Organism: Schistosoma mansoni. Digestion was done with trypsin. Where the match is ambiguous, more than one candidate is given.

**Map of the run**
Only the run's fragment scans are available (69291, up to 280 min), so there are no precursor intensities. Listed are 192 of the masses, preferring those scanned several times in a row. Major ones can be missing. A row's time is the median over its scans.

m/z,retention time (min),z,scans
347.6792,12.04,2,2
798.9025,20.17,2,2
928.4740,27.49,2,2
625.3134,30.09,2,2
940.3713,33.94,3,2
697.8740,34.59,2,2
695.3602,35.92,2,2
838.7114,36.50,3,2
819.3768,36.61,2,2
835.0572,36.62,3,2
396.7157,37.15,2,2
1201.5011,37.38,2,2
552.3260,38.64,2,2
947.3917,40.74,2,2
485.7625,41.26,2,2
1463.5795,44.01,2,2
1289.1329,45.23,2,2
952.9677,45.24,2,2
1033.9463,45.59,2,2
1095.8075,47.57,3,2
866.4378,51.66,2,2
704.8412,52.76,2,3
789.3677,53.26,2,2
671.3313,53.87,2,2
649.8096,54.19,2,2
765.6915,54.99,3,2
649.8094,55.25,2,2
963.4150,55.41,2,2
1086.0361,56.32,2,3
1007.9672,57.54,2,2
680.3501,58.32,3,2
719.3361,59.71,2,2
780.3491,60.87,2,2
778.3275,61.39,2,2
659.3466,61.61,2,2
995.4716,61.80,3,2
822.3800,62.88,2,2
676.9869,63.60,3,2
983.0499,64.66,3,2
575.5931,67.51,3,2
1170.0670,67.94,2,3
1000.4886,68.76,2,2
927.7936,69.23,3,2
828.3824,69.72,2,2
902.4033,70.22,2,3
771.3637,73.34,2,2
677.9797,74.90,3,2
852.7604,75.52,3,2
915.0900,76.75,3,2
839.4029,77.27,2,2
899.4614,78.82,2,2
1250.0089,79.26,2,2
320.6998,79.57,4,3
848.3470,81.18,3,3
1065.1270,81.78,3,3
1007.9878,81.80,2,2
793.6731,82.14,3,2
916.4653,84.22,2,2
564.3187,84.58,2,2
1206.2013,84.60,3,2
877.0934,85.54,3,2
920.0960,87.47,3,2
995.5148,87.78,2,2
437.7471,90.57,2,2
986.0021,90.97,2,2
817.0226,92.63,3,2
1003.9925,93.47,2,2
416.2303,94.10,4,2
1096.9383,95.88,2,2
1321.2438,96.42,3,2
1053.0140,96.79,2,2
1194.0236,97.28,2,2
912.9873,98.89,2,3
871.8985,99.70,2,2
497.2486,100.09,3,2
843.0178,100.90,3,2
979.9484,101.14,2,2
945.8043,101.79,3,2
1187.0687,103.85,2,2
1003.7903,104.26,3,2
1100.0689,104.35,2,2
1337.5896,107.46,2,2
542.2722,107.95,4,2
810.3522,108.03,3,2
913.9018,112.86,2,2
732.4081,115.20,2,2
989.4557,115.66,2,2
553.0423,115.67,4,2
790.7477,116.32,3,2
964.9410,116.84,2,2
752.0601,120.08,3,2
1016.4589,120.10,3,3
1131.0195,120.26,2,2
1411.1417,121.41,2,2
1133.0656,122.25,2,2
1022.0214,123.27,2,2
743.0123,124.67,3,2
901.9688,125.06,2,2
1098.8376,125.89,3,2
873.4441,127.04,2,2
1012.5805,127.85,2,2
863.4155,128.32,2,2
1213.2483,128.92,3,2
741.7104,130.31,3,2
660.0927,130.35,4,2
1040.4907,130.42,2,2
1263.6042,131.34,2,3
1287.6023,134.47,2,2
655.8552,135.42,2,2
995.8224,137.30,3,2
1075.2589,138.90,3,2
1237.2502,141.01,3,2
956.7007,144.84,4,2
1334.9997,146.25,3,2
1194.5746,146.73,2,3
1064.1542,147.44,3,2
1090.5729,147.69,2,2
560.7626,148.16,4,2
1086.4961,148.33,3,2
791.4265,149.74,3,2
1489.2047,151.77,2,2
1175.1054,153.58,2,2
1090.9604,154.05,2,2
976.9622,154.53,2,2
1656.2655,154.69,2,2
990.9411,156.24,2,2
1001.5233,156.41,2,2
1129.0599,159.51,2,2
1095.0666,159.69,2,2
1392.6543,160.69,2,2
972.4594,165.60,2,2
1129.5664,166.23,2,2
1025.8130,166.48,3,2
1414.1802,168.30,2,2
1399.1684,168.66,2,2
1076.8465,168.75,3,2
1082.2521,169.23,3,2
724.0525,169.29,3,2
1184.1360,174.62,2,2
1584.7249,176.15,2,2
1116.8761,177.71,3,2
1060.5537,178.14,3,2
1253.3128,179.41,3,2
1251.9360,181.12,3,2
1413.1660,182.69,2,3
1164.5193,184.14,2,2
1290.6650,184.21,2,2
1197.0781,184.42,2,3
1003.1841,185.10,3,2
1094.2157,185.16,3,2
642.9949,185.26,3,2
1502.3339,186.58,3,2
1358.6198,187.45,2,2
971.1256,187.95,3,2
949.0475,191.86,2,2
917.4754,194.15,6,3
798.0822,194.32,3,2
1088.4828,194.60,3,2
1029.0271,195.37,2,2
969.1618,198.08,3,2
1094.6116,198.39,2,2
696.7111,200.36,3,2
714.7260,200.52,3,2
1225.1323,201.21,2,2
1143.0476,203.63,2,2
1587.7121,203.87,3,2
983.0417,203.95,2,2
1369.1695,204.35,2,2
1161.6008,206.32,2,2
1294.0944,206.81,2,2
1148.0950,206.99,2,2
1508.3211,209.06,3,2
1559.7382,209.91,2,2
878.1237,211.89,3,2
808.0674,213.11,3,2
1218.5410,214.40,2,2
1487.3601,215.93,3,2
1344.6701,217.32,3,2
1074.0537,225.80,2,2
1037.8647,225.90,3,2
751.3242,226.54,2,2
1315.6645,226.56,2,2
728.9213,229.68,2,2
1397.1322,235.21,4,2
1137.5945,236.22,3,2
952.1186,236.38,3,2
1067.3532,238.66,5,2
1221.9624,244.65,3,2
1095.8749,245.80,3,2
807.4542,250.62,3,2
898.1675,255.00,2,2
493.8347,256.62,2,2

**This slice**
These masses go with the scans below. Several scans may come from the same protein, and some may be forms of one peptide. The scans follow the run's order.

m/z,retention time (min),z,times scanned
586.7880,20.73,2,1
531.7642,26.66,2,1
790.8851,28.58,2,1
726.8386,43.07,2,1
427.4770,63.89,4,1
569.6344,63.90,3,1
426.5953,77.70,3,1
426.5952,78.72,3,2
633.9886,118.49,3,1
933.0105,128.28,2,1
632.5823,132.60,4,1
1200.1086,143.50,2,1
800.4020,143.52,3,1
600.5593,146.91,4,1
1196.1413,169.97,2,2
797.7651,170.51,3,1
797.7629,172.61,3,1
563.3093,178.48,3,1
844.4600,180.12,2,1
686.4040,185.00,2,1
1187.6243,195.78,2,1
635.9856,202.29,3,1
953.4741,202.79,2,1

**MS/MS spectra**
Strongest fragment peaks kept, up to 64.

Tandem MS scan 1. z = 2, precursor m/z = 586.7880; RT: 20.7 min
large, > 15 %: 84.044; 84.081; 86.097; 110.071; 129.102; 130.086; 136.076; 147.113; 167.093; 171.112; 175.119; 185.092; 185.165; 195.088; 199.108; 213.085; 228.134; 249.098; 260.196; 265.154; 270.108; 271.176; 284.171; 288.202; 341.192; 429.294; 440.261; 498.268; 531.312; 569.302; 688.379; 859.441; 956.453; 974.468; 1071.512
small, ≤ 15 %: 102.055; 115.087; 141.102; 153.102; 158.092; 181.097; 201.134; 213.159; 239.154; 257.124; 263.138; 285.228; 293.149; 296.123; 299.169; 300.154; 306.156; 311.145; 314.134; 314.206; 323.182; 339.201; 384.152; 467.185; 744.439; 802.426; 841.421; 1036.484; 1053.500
Possible sequences: {"TPDGNTFVGHK": "secure"}
Protein: Transforming growth factor-beta-induced protein ig-h3 (A0A3Q0KT37)
Interpreted peaks: y1 147.11, y2 284.17, y3 341.19, y4 440.26, y6 688.38, y7 802.43, y8 859.44, y9 974.47, y10 1071.51, b2 199.11, b3 314.13, y1-H2O 129.10, y1-NH3 130.09, y3-H2O 323.18, y9-H2O 956.45, b2-H2O 181.10, b3-H2O 296.12, b5-H2O 467.19, a2 171.11, int. GH-CO 167.09, int. PD-CO 185.09, int. GH 195.09, int. PD 213.09, int. PDG 270.11, int. PDGN 384.15, imm K-NH3 84.08, imm H 110.07

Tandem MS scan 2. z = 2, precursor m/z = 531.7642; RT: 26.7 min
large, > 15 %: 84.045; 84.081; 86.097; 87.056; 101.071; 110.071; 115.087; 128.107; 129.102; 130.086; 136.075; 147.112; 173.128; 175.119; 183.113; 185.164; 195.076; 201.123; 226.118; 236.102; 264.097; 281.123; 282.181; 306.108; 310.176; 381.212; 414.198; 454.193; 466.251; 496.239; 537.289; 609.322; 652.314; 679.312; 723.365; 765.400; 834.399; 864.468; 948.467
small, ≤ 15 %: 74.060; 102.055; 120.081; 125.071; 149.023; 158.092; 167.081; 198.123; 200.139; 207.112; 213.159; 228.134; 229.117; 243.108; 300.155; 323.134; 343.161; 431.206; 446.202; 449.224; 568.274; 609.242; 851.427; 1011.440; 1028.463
Possible sequences: {"NPQNIDAYK": "secure"}
Protein: Transforming growth factor-beta-induced protein ig-h3 (A0A3Q0KT37)
Interpreted peaks: y1 147.11, y2 310.18, y3 381.21, y4 496.24, y5 609.32, y6 723.37, y7 851.43, y8 948.47, y1-H2O 129.10, y1-NH3 130.09, y7-NH3 834.40, b2-NH3 195.08, b3-NH3 323.13, a1 87.06, int. IDA 300.16, int. NID 343.16, int. NIDA 414.20, int. PQNID 568.27, imm Q-NH3 84.05, imm K-NH3 84.08, imm L/I 86.10, imm Q 101.07, imm Y 136.08

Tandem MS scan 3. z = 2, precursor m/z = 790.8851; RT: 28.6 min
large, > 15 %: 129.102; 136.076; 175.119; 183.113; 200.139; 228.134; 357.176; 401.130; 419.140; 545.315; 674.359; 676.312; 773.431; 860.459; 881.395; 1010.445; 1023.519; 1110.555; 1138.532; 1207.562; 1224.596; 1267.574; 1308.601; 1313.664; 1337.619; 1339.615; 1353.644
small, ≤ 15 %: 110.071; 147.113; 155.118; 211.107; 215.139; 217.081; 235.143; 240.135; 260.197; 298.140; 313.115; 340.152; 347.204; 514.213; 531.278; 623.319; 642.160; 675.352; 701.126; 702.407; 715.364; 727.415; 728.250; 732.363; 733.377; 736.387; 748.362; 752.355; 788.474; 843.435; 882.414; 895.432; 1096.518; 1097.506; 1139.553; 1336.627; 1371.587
Possible sequences: {"NLENSYSVEQNRK": "secure"}
Protein: Transforming growth factor-beta-induced protein ig-h3 (A0A3Q0KT37)
Interpreted peaks: y1 147.11, y4 545.32, y5 674.36, y6 773.43, y7 860.46, y8 1023.52, y9 1110.56, y10 1224.60, y11 1353.64, b2 228.13, b3 357.18, y1-H2O 129.10, y7-NH3 843.44, y10-NH3 1207.56, y11-NH3 1336.63, b2-NH3 211.11, b3-NH3 340.15, a2 200.14, imm Y 136.08, y11-NH3 13C 1337.62

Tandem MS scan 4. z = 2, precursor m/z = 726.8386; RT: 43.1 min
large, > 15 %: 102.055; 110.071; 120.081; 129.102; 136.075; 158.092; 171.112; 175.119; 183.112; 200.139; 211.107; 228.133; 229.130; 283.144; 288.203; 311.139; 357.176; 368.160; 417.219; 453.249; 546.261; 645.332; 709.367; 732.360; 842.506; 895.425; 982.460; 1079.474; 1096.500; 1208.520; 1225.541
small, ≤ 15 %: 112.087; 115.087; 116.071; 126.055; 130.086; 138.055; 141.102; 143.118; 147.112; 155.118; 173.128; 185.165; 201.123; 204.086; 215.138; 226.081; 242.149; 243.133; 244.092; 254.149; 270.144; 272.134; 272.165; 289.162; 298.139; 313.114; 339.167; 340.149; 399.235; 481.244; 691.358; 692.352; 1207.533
Compared with scan 3, this peptide measures about 128.09 Da lighter. Recurring here: scan 3's b2 and b3. Moved by the same mass: that scan's y4 to 417.22 (y3 here), y5 to 546.26 (y4 here), y6 to 645.33 (y5 here), y7 to 732.36 (y6 here), y8 to 895.43 (y7 here).
Possible sequences: {"NLENSYSVEQNR": "secure"}
Protein: Transforming growth factor-beta-induced protein ig-h3 (A0A3Q0KT37)
Interpreted peaks: y1 175.12, y2 289.16, y3 417.22, y4 546.26, y5 645.33, y6 732.36, y7 895.43, y8 982.46, y9 1096.50, y10 1225.54, b2 228.13, b3 357.18, y1-NH3 158.09, y2-NH3 272.13, y9-NH3 1079.47, y10-H2O 1207.53, y10-NH3 1208.52, b2-NH3 211.11, b3-H2O 339.17, b3-NH3 340.15, a2 200.14, int. LE-CO 215.14, int. EN-H2O 226.08, int. LE 243.13, int. EN 244.09, imm E 102.06, imm R-NH3 112.09, imm Y 136.08

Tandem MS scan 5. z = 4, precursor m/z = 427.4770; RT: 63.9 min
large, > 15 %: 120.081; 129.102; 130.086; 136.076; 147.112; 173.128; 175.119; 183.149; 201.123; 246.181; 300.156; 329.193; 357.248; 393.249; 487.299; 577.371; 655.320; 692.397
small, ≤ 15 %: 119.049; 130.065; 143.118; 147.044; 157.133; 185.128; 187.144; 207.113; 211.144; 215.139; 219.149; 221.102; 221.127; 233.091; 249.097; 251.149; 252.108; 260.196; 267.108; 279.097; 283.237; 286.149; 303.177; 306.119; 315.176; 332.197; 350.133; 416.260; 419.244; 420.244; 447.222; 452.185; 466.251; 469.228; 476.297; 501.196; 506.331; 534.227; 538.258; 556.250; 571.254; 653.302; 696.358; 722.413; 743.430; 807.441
Possible sequences: {"LTFNHAEATDLHPIK": "probable"}
Protein: Transforming growth factor-beta-induced protein ig-h3 (A0A3Q0KT37)
Interpreted peaks: y1 147.11, y2 260.20, y3 357.25, y6 722.41, b2 215.14, y1-H2O 129.10, y1-NH3 130.09, y4-H2O 476.30, a2 187.14, imm F 120.08

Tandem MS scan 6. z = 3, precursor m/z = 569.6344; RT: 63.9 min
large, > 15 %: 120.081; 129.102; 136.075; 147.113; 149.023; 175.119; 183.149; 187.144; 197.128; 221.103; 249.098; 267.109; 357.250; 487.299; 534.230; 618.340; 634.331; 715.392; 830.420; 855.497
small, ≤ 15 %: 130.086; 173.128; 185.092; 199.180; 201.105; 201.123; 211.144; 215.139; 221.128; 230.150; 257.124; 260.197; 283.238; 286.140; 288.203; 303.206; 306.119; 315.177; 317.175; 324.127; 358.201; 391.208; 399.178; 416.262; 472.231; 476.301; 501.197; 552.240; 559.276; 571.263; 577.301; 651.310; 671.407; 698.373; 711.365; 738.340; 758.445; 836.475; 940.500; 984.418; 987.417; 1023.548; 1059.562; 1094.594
Same neutral mass as scan 5, at another charge and at about the same time. Shared peaks include that scan's b2, y1, y2 and y3.
Possible sequences: {"LTFNHAEATDLHPIK": "probable"}
Protein: Transforming growth factor-beta-induced protein ig-h3 (A0A3Q0KT37)
Interpreted peaks: y1 147.11, y2 260.20, y3 357.25, y9 1023.55, y10 1094.59, b2 215.14, y1-H2O 129.10, y1-NH3 130.09, y4-H2O 476.30, b2-H2O 197.13, a2 187.14, imm F 120.08

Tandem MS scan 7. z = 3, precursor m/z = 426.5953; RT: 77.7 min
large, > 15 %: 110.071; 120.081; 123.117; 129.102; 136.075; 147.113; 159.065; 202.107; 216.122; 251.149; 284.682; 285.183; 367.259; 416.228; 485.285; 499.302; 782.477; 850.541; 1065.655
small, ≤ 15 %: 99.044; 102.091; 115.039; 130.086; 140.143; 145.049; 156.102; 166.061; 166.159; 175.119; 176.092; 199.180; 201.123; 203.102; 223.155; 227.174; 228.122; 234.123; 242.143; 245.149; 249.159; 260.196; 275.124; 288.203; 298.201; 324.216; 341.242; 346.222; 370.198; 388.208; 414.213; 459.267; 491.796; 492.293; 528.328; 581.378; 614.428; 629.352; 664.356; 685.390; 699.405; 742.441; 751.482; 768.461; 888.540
Possible sequences: {"LYLHHLLQIK": "secure"}
Protein: Transforming growth factor-beta-induced protein ig-h3 (A0A3Q0KT37)
Interpreted peaks: y1 147.11, y2 260.20, y5 614.43, y6 751.48, y7 888.54, b5 664.36, y1-H2O 129.10, y1-NH3 130.09, a2 249.16, imm H 110.07, imm Y 136.08

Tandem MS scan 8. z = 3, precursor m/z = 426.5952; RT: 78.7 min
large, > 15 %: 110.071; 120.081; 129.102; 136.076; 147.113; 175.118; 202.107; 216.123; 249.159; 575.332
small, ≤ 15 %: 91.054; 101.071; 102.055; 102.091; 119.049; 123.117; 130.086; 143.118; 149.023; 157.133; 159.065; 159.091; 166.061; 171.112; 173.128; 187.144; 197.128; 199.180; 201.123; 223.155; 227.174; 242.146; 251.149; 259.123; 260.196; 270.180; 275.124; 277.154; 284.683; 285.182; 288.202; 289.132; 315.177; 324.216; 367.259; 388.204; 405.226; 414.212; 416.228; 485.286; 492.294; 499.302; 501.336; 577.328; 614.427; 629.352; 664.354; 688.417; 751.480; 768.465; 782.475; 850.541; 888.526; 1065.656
The same precursor as scan 7. The peaks in common include scan 7's b5, y1, y2, y5 and y6.
Possible sequences: {"LYLHHLLQIK": "secure"}
Protein: Transforming growth factor-beta-induced protein ig-h3 (A0A3Q0KT37)
Interpreted peaks: y1 147.11, y2 260.20, y4 501.34, y5 614.43, y6 751.48, b2 277.15, b5 664.35, y1-H2O 129.10, y1-NH3 130.09, a2 249.16, int. YLH 414.21, int. HLLQ 492.29, imm Q 101.07, imm H 110.07, imm Y 136.08

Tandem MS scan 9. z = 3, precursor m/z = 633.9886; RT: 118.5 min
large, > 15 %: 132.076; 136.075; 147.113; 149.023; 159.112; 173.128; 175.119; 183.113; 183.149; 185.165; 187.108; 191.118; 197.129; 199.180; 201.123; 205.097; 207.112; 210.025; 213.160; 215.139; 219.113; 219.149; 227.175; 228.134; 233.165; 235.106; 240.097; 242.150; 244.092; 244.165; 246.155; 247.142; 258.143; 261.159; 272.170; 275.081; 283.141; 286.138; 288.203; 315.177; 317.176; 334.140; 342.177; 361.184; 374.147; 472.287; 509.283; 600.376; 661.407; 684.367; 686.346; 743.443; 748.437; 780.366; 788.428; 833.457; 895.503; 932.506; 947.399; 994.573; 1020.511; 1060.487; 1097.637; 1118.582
Possible sequences: {"LNEALEC(cam)LENNPSLGVK": "uncertain"}
Protein: Transforming growth factor-beta-induced protein ig-h3 (A0A3Q0KT37), if the peptide is right
Interpreted peaks: y1 147.11, y6 600.38, b2 228.13

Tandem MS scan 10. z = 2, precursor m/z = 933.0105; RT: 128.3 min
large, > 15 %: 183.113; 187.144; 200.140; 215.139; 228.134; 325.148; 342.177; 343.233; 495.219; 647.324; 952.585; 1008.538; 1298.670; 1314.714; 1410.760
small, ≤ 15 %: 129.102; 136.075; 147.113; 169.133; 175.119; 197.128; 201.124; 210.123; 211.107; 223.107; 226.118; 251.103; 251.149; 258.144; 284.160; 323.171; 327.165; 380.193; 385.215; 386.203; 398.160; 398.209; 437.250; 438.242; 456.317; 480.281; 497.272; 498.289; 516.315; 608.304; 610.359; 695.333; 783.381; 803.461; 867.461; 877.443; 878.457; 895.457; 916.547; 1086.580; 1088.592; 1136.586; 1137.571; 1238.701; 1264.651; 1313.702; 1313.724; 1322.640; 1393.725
Possible sequences: {"QVNLPPQGDISSLIQQK": "secure"}
Protein: Transforming growth factor-beta-induced protein ig-h3 (A0A3Q0KT37)
Interpreted peaks: y1 147.11, y4 516.32, y7 803.46, y8 916.55, y10 1088.59, y12 1313.70, y13 1410.76, b2 228.13, b3 342.18, y1-H2O 129.10, y2-NH3 258.14, y3-NH3 386.20, y13-NH3 1393.73, b2-H2O 210.12, b2-NH3 211.11, b3-NH3 325.15, b4-H2O 437.25, a2 200.14, int. IS-H2O 183.11, int. IS 201.12, int. PQ 226.12, int. PPQ 323.17, int. PPQG 380.19, int. PPQGD 495.22, int. PPQGDI 608.30, y12 13C 1314.71

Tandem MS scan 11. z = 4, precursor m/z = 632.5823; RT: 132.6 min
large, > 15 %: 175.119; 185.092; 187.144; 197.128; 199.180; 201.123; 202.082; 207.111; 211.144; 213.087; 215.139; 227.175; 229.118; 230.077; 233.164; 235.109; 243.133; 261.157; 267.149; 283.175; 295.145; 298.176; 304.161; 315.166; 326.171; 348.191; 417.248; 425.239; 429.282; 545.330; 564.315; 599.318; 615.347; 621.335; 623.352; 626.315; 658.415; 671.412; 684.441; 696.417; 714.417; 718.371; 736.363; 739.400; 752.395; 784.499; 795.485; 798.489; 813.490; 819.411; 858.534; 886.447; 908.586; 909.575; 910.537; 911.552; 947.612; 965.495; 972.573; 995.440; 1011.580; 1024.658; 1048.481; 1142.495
Possible sequences: {"KLLQLHTIPHGFFGSDDGFIER": "probable"}
Protein: Transforming growth factor-beta-induced protein ig-h3 (A0A3Q0KT37)
Interpreted peaks: y1 175.12, y2 304.16, y3 417.25, y4 564.32, y5 621.34, y6 736.36, y9 995.44, b8 947.61, b4-H2O++ 233.16

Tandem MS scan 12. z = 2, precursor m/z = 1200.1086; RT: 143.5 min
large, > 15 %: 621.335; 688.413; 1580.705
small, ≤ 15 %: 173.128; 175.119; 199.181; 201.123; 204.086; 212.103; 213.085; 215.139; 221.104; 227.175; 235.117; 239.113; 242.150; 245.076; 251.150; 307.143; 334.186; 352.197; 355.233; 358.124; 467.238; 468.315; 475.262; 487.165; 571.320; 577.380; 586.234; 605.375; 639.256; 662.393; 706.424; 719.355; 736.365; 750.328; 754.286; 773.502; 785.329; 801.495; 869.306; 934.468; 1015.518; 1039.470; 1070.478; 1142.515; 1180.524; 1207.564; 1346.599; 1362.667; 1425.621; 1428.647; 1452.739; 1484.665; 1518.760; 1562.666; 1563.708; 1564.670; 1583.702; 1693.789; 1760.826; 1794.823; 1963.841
Compared with scan 11, this peptide measures about 128.10 Da lighter. Recurring here: scan 11's y1, y5 and y6.
Possible sequences: {"LLQLHTIPHGFFGSDDGFIER": "secure"}
Protein: Transforming growth factor-beta-induced protein ig-h3 (A0A3Q0KT37)
Interpreted peaks: y1 175.12, y5 621.34, y6 736.37, y10 1142.52, y12 1346.60, y14 1580.71, y15 1693.79, b2 227.18, b3 355.23, b4 468.32, b5 605.38, b6 706.42, b6-H2O 688.41, b7-H2O 801.50, a2 199.18, a5 577.38, int. TI 215.14, int. HT-H2O 221.10, int. PH 235.12, int. HT 239.11, int. LQ 242.15, int. LH 251.15, int. LHT-H2O 334.19, int. LHT 352.20

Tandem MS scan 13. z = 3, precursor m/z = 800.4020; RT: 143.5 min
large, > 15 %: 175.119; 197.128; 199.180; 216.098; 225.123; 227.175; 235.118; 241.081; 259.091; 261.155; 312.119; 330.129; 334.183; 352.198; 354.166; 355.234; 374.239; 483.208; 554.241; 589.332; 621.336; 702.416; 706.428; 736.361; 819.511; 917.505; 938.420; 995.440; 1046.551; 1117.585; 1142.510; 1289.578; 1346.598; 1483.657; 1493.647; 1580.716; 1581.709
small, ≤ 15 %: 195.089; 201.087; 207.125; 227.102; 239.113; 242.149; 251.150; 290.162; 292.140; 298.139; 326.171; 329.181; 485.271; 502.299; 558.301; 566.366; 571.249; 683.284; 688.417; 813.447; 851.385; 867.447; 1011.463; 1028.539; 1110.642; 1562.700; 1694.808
Same neutral mass as scan 12, in a different charge state and at about the same time. Shared peaks include that scan's b3, b6, y1, y5, y6, y10, y12 and y14.
Possible sequences: {"LLQLHTIPHGFFGSDDGFIER": "probable"}
Protein: Transforming growth factor-beta-induced protein ig-h3 (A0A3Q0KT37)
Interpreted peaks: y1 175.12, y5 621.34, y6 736.36, y7 851.39, y8 938.42, y9 995.44, y10 1142.51, y11 1289.58, y12 1346.60, y13 1483.66, y14 1580.72, b2 227.18, b3 355.23, b6 706.43, b7 819.51, b10 1110.64, y14-H2O 1562.70, b6-H2O 688.42, a2 199.18, int. HG 195.09, int. PH-CO 207.13, int. PH 235.12, int. HT 239.11, int. LQ 242.15, int. LH 251.15, int. PHG 292.14, int. LHT 352.20, y14 13C 1581.71

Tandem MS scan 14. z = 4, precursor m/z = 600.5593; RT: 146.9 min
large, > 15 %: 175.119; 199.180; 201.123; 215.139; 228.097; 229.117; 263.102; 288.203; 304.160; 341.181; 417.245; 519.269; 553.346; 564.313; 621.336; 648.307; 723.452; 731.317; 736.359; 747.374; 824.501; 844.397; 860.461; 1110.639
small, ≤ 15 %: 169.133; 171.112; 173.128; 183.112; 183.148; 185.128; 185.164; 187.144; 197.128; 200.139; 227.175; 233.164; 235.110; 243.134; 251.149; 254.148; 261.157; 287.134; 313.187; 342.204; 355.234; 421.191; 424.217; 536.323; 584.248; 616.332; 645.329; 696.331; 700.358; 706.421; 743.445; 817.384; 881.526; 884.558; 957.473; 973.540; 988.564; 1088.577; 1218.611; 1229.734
The same neutral mass as scan 12, at another charge, but 3 min later. Shared peaks include scan 12's b2, b3, b6, y1, y5 and y6.
Possible sequences: {"LLQLHTIPHGFFGSDDGFIER": "secure"}
Protein: Transforming growth factor-beta-induced protein ig-h3 (A0A3Q0KT37)
Interpreted peaks: y1 175.12, y2 304.16, y3 417.25, y4 564.31, y5 621.34, y6 736.36, b2 227.18, b3 355.23, b6 706.42, b10 1110.64, y2-NH3 287.13, a2 199.18

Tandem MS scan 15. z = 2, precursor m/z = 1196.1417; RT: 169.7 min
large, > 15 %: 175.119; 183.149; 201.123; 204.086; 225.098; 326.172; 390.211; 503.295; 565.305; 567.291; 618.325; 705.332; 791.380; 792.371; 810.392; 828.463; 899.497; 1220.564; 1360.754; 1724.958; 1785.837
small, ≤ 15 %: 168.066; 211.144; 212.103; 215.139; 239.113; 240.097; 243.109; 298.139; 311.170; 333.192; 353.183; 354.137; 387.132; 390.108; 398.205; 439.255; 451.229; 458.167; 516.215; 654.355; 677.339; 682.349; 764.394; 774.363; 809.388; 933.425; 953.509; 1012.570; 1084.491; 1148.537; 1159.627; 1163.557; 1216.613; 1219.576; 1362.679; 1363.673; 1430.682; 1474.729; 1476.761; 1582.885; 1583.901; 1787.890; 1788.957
Possible sequences: {"QQLSQHSPNVLFLAPIDLGWK": "probable"}
Protein: Transforming growth factor-beta-induced protein ig-h3 (A0A3Q0KT37)
Interpreted peaks: y2 333.19, y3 390.21, y4 503.30, y5 618.33, y7 828.46, y8 899.50, y9 1012.57, y14 1582.89, b7 809.39, y16-H2O 1788.96, b2-H2O 239.11, b2-NH3 240.10, b3-NH3 353.18, b5-H2O 567.29, b6-NH3 705.33, b7-H2O 791.38, b7-NH3 792.37, b12-NH3 1362.68, int. PNV 311.17, int. PID 326.17, int. SPNV 398.21, int. PIDL 439.26, int. PIDLGW 682.35, b12-NH3 13C 1363.67, y14 13C 1583.90

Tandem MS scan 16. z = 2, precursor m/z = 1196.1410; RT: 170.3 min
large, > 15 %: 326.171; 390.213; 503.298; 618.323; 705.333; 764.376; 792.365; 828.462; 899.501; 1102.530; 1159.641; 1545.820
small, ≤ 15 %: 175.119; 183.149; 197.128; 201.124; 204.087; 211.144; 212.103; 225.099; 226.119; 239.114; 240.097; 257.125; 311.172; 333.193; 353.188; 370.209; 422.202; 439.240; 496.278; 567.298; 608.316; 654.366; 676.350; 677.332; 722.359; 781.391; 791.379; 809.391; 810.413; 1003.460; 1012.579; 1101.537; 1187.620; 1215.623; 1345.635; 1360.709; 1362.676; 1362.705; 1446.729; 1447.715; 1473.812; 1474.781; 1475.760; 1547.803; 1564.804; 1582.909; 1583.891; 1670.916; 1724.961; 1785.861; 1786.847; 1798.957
Same precursor as scan 15. Recurring here: scan 15's y2, y3, y4, y5, y7, y8, y9 and y14.
Possible sequences: {"QQLSQHSPNVLFLAPIDLGWK": "secure"}
Protein: Transforming growth factor-beta-induced protein ig-h3 (A0A3Q0KT37)
Interpreted peaks: y2 333.19, y3 390.21, y4 503.30, y5 618.32, y7 828.46, y8 899.50, y9 1012.58, y10 1159.64, y14 1582.91, b2 257.13, b3 370.21, b6 722.36, b7 809.39, b2-H2O 239.11, b2-NH3 240.10, b3-NH3 353.19, b6-NH3 705.33, b7-H2O 791.38, b7-NH3 792.37, b9-NH3 1003.46, b10-H2O 1101.54, b10-NH3 1102.53, b11-NH3 1215.62, b11-NH3++ 608.32, b12-NH3 1362.68, b13-H2O 1474.78, b13-NH3 1475.76, b14-H2O 1545.82, a7 781.39, precursor-NH3++ 1187.62, int. PI-CO 183.15, int. LS 201.12, int. PI 211.14, int. PN 212.10, int. HS 225.10, int. PNV 311.17, int. PID 326.17, int. PIDLG 496.28

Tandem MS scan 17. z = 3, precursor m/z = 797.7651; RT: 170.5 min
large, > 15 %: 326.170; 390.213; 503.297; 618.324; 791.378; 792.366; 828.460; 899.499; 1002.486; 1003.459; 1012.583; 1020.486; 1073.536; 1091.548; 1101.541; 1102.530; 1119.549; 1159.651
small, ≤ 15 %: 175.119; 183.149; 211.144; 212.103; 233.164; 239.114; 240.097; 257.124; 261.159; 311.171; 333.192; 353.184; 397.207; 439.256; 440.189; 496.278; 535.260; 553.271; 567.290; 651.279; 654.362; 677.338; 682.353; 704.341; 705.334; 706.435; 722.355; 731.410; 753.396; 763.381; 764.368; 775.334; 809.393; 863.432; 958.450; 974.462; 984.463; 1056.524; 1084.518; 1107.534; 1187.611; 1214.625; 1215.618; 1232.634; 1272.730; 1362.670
Same neutral mass as scan 15, in a different charge state. The peaks in common include that scan's b7, y2, y3, y4, y5, y7, y8 and y9.
Possible sequences: {"QQLSQHSPNVLFLAPIDLGWK": "secure"}
Protein: Transforming growth factor-beta-induced protein ig-h3 (A0A3Q0KT37)
Interpreted peaks: y2 333.19, y3 390.21, y4 503.30, y5 618.32, y6 731.41, y7 828.46, y8 899.50, y9 1012.58, y10 1159.65, y11 1272.73, b2 257.12, b6 722.36, b7 809.39, b9 1020.49, b10 1119.55, b11 1232.63, b2-H2O 239.11, b2-NH3 240.10, b3-NH3 353.18, b5-H2O 567.29, b6-H2O 704.34, b6-NH3 705.33, b7-H2O 791.38, b7-NH3 792.37, b9-NH3 1003.46, b10-H2O 1101.54, b10-NH3 1102.53, b11-H2O 1214.63, b11-NH3 1215.62, b12-NH3 1362.67, int. PI-CO 183.15, int. PI 211.14, int. PN 212.10, int. LF-CO 233.16, int. LF 261.16, int. PNV 311.17, int. PID 326.17, int. APID 397.21, int. PIDL 439.26, int. SQHS 440.19, int. PIDLG 496.28, int. PIDLGW 682.35

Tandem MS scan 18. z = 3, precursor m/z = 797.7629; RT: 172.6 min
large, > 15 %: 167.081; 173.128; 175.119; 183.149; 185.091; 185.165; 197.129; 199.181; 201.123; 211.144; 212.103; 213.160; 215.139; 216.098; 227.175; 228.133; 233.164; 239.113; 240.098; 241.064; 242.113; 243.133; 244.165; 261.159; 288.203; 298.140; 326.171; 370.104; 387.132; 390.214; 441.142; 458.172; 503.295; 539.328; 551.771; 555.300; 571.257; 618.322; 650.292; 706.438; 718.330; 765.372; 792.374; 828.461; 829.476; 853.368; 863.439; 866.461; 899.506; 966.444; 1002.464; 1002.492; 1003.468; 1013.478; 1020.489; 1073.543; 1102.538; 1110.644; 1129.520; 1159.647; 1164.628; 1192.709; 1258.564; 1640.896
The same neutral mass as scan 16, in a different charge state, but 2 min later. Recurring here: scan 16's y3, y4, y5, y7, y8 and y10.
Possible sequences: {"QQLSQHSPNVLFLAPIDLGWK": "probable"}
Protein: Transforming growth factor-beta-induced protein ig-h3 (A0A3Q0KT37)
Interpreted peaks: y3 390.21, y4 503.30, y5 618.32, y7 828.46, y8 899.51, y10 1159.65, b9 1020.49, b2-H2O 239.11, b2-NH3 240.10, b7-NH3 792.37, b9-H2O 1002.46, b9-NH3 1003.47, b10-NH3 1102.54, b10-NH3++ 551.77, int. PID 326.17

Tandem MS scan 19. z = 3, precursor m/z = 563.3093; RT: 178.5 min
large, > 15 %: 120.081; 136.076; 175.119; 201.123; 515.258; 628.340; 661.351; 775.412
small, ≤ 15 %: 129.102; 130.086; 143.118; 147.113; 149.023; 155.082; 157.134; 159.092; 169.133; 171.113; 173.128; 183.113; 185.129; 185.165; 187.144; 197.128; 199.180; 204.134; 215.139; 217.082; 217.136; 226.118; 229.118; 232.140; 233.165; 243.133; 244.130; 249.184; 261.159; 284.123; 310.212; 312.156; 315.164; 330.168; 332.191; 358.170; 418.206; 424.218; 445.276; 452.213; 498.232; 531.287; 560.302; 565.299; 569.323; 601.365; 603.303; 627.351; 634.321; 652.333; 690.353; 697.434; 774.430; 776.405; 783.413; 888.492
Possible sequences: {"GSVLEVESLLTDLQGK": "probable"}
Protein: Transforming growth factor-beta-induced protein ig-h3 (A0A3Q0KT37)
Interpreted peaks: y1 147.11, y2 204.13, y3 332.19, y4 445.28, y5 560.30, y6 661.35, y7 774.43, b3 244.13, y1-H2O 129.10, y1-NH3 130.09, y3-NH3 315.16, b3-H2O 226.12

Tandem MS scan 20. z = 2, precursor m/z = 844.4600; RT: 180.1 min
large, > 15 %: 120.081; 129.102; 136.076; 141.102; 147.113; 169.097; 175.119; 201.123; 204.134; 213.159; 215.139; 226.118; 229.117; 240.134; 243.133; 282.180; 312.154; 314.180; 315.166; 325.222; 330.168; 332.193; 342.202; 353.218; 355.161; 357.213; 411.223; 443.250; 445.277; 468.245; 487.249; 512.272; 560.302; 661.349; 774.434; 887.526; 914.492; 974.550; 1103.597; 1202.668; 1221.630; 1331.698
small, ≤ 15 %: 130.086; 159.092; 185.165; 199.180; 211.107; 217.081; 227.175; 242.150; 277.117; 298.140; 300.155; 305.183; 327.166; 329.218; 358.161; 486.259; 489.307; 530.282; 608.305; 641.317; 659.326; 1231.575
The same neutral mass as scan 19, in a different charge state, but 2 min later. The peaks in common include that scan's y1, y2, y3, y4, y5, y6 and y7.
Possible sequences: {"GSVLEVESLLTDLQGK": "secure"}
Protein: Transforming growth factor-beta-induced protein ig-h3 (A0A3Q0KT37)
Interpreted peaks: y1 147.11, y2 204.13, y3 332.19, y4 445.28, y5 560.30, y6 661.35, y7 774.43, y8 887.53, y9 974.55, y10 1103.60, y11 1202.67, y12 1331.70, b4 357.21, b5 486.26, b9 914.49, y1-H2O 129.10, y1-NH3 130.09, y3-H2O 314.18, y3-NH3 315.17, b3-H2O 226.12, b5-H2O 468.25, a4 329.22, int. VL-CO 185.17, int. LL-CO 199.18, int. SL 201.12, int. EV-H2O 211.11, int. VL 213.16, int. LT 215.14, int. ES 217.08, int. LL 227.18, int. EV 229.12, int. LQ 242.15, int. LE 243.13, int. ESL-H2O 312.15, int. ESL 330.17, int. VLE 342.20, int. EVE 358.16, int. ESLL 443.25

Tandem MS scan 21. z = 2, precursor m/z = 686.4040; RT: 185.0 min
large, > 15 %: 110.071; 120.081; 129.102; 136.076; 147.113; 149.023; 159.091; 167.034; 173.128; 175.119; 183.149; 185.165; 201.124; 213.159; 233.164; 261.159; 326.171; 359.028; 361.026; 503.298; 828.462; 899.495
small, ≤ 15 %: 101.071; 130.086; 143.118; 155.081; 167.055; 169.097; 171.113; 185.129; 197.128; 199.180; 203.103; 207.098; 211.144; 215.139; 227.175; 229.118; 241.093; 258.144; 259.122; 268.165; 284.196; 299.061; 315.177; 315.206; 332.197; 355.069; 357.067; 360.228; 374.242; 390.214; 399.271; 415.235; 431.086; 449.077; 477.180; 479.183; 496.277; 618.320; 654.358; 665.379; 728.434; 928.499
Against scan 18, this peptide measures about 1019.47 Da lighter. Shared peaks include that scan's y3, y4, y5, y7 and y8.
Possible sequences: {"VLFLAPIDLGWK": "secure"}
Protein: Transforming growth factor-beta-induced protein ig-h3 (A0A3Q0KT37)
Interpreted peaks: y1 147.11, y3 390.21, y4 503.30, y5 618.32, y7 828.46, y8 899.50, b2 213.16, b3 360.23, y1-H2O 129.10, y1-NH3 130.09, a2 185.17, int. PID 326.17, int. FLA 332.20, int. LFL 374.24, int. PIDLG 496.28, imm F 120.08, imm W 159.09

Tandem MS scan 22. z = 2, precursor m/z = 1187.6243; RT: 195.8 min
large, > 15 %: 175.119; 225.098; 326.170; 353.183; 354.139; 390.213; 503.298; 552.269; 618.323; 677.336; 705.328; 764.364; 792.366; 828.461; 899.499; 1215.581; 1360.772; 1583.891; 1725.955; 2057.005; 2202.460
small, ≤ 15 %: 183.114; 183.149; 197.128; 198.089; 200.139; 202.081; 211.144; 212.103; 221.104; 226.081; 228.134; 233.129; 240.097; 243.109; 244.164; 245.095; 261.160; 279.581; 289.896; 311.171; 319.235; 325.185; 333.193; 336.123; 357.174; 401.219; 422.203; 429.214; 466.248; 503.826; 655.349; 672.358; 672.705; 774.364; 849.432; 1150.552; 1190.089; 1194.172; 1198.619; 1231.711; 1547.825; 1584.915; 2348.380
Relative to scan 18, the neutral mass is about 17.03 Da lighter. Recurring here: that scan's y3, y4, y5, y7 and y8.
Possible sequences: {"(pyro)-QQLSQHSPNVLFLAPIDLGWK": "probable"}
Protein: Transforming growth factor-beta-induced protein ig-h3 (A0A3Q0KT37)
Interpreted peaks: y2 333.19, y3 390.21, y4 503.30, y5 618.32, y7 828.46, y8 899.50, b2 240.10, b3 353.18, b6 705.33, b7 792.37, b4-H2O 422.20, b7-H2O 774.36, a2 212.10, a3 325.19, a6 677.34, a7 764.36, int. PI-CO 183.15, int. PI 211.14, int. HS 225.10, int. LF 261.16, int. PNV 311.17, int. PID 326.17

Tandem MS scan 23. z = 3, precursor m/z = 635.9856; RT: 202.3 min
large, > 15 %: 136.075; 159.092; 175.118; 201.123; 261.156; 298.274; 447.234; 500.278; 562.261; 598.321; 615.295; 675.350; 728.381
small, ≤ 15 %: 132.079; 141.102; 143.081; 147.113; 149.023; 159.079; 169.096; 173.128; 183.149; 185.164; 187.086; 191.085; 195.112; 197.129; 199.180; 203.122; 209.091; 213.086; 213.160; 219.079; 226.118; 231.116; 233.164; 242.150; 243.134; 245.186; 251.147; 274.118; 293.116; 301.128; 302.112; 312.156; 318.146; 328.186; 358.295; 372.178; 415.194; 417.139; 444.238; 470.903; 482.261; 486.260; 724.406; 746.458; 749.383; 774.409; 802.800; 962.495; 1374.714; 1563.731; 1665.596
Possible sequences: {"DLKEELWSMVIDWNK": "secure"}
Protein: Transforming growth factor-beta-induced protein ig-h3 (A0A3Q0KT37)
Interpreted peaks: y1 147.11, y2 261.16, y3 447.23, y4 562.26, y5 675.35, y6 774.41, b4 486.26, b5 615.30, b6 728.38, a2 201.12, int. VI-CO 185.16, int. SM-CO 191.09, int. MV-CO 203.12, int. VI 213.16, int. SM 219.08, int. MV 231.12, int. EL 243.13, int. WS 274.12, int. WN 301.13, int. DW 302.11, int. SMV 318.15, int. VID 328.19, int. EEL 372.18, int. IDW 415.19, imm W 159.09

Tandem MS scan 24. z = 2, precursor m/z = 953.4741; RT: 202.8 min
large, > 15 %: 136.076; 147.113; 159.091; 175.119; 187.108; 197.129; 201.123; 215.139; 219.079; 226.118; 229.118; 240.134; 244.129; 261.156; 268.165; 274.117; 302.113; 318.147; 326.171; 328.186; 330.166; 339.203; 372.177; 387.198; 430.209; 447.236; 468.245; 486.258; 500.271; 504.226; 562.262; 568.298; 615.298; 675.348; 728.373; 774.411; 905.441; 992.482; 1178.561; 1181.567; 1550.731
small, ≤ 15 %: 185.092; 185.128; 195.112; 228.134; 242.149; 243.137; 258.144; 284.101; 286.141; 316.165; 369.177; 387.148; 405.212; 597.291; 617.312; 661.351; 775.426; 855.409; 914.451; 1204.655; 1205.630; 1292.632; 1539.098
The same neutral mass as scan 23, at another charge. Recurring here: scan 23's b5, b6, y1, y2, y3, y4, y5 and y6.
Possible sequences: {"DLKEELWSMVIDWNK": "secure"}
Protein: Transforming growth factor-beta-induced protein ig-h3 (A0A3Q0KT37)
Interpreted peaks: y1 147.11, y2 261.16, y3 447.24, y4 562.26, y5 675.35, y6 774.41, y7 905.44, y8 992.48, y9 1178.56, b2 229.12, b4 486.26, b5 615.30, b6 728.37, b7 914.45, y2-NH3 244.13, y3-NH3 430.21, b3-H2O 339.20, b4-H2O 468.25, b5-H2O 597.29, a2 201.12, int. SM 219.08, int. KE-H2O 240.13, int. KE 258.14, int. WS 274.12, int. DW 302.11, int. SMV 318.15, int. VID 328.19, int. EEL 372.18, int. LKEE 500.27, int. WSMV 504.23, imm W 159.09

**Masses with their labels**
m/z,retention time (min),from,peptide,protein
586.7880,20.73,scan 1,TPDGNTFVGHK,Transforming growth factor-beta-induced protein ig-h3 (A0A3Q0KT37)
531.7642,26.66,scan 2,NPQNIDAYK,Transforming growth factor-beta-induced protein ig-h3 (A0A3Q0KT37)
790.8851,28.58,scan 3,NLENSYSVEQNRK,Transforming growth factor-beta-induced protein ig-h3 (A0A3Q0KT37)
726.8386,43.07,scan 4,NLENSYSVEQNR,Transforming growth factor-beta-induced protein ig-h3 (A0A3Q0KT37)
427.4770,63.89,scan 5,LTFNHAEATDLHPIK,Transforming growth factor-beta-induced protein ig-h3 (A0A3Q0KT37)
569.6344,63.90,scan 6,LTFNHAEATDLHPIK,Transforming growth factor-beta-induced protein ig-h3 (A0A3Q0KT37)
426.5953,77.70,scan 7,LYLHHLLQIK,Transforming growth factor-beta-induced protein ig-h3 (A0A3Q0KT37)
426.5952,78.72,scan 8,LYLHHLLQIK,Transforming growth factor-beta-induced protein ig-h3 (A0A3Q0KT37)
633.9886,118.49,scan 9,LNEALEC(cam)LENNPSLGVK (uncertain),"Transforming growth factor-beta-induced protein ig-h3 (A0A3Q0KT37), if the peptide is right"
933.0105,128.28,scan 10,QVNLPPQGDISSLIQQK,Transforming growth factor-beta-induced protein ig-h3 (A0A3Q0KT37)
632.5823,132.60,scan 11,KLLQLHTIPHGFFGSDDGFIER,Transforming growth factor-beta-induced protein ig-h3 (A0A3Q0KT37)
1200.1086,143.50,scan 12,LLQLHTIPHGFFGSDDGFIER,Transforming growth factor-beta-induced protein ig-h3 (A0A3Q0KT37)
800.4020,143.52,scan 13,LLQLHTIPHGFFGSDDGFIER,Transforming growth factor-beta-induced protein ig-h3 (A0A3Q0KT37)
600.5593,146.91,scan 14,LLQLHTIPHGFFGSDDGFIER,Transforming growth factor-beta-induced protein ig-h3 (A0A3Q0KT37)
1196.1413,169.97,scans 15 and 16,QQLSQHSPNVLFLAPIDLGWK,Transforming growth factor-beta-induced protein ig-h3 (A0A3Q0KT37)
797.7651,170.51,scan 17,QQLSQHSPNVLFLAPIDLGWK,Transforming growth factor-beta-induced protein ig-h3 (A0A3Q0KT37)
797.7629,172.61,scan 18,QQLSQHSPNVLFLAPIDLGWK,Transforming growth factor-beta-induced protein ig-h3 (A0A3Q0KT37)
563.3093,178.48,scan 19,GSVLEVESLLTDLQGK,Transforming growth factor-beta-induced protein ig-h3 (A0A3Q0KT37)
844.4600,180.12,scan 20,GSVLEVESLLTDLQGK,Transforming growth factor-beta-induced protein ig-h3 (A0A3Q0KT37)
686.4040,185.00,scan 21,VLFLAPIDLGWK,Transforming growth factor-beta-induced protein ig-h3 (A0A3Q0KT37)
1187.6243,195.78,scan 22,(pyro)-QQLSQHSPNVLFLAPIDLGWK,Transforming growth factor-beta-induced protein ig-h3 (A0A3Q0KT37)
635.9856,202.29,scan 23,DLKEELWSMVIDWNK,Transforming growth factor-beta-induced protein ig-h3 (A0A3Q0KT37)
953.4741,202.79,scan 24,DLKEELWSMVIDWNK,Transforming growth factor-beta-induced protein ig-h3 (A0A3Q0KT37)

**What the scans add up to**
- Scans 1, 2, 3, 4, 5, 6, 7, 8, 10, 11, 12, 13, 14, 15, 16, 17, 18, 19, 20, 21, 22, 23 and 24: 13 peptides of Transforming growth factor-beta-induced protein ig-h3 (A0A3Q0KT37). These scans cover residues 428-446, 482-496, 507-523, 540-560, 563-612 and 621-646 of its 667 residues. Scan 9 may belong here too.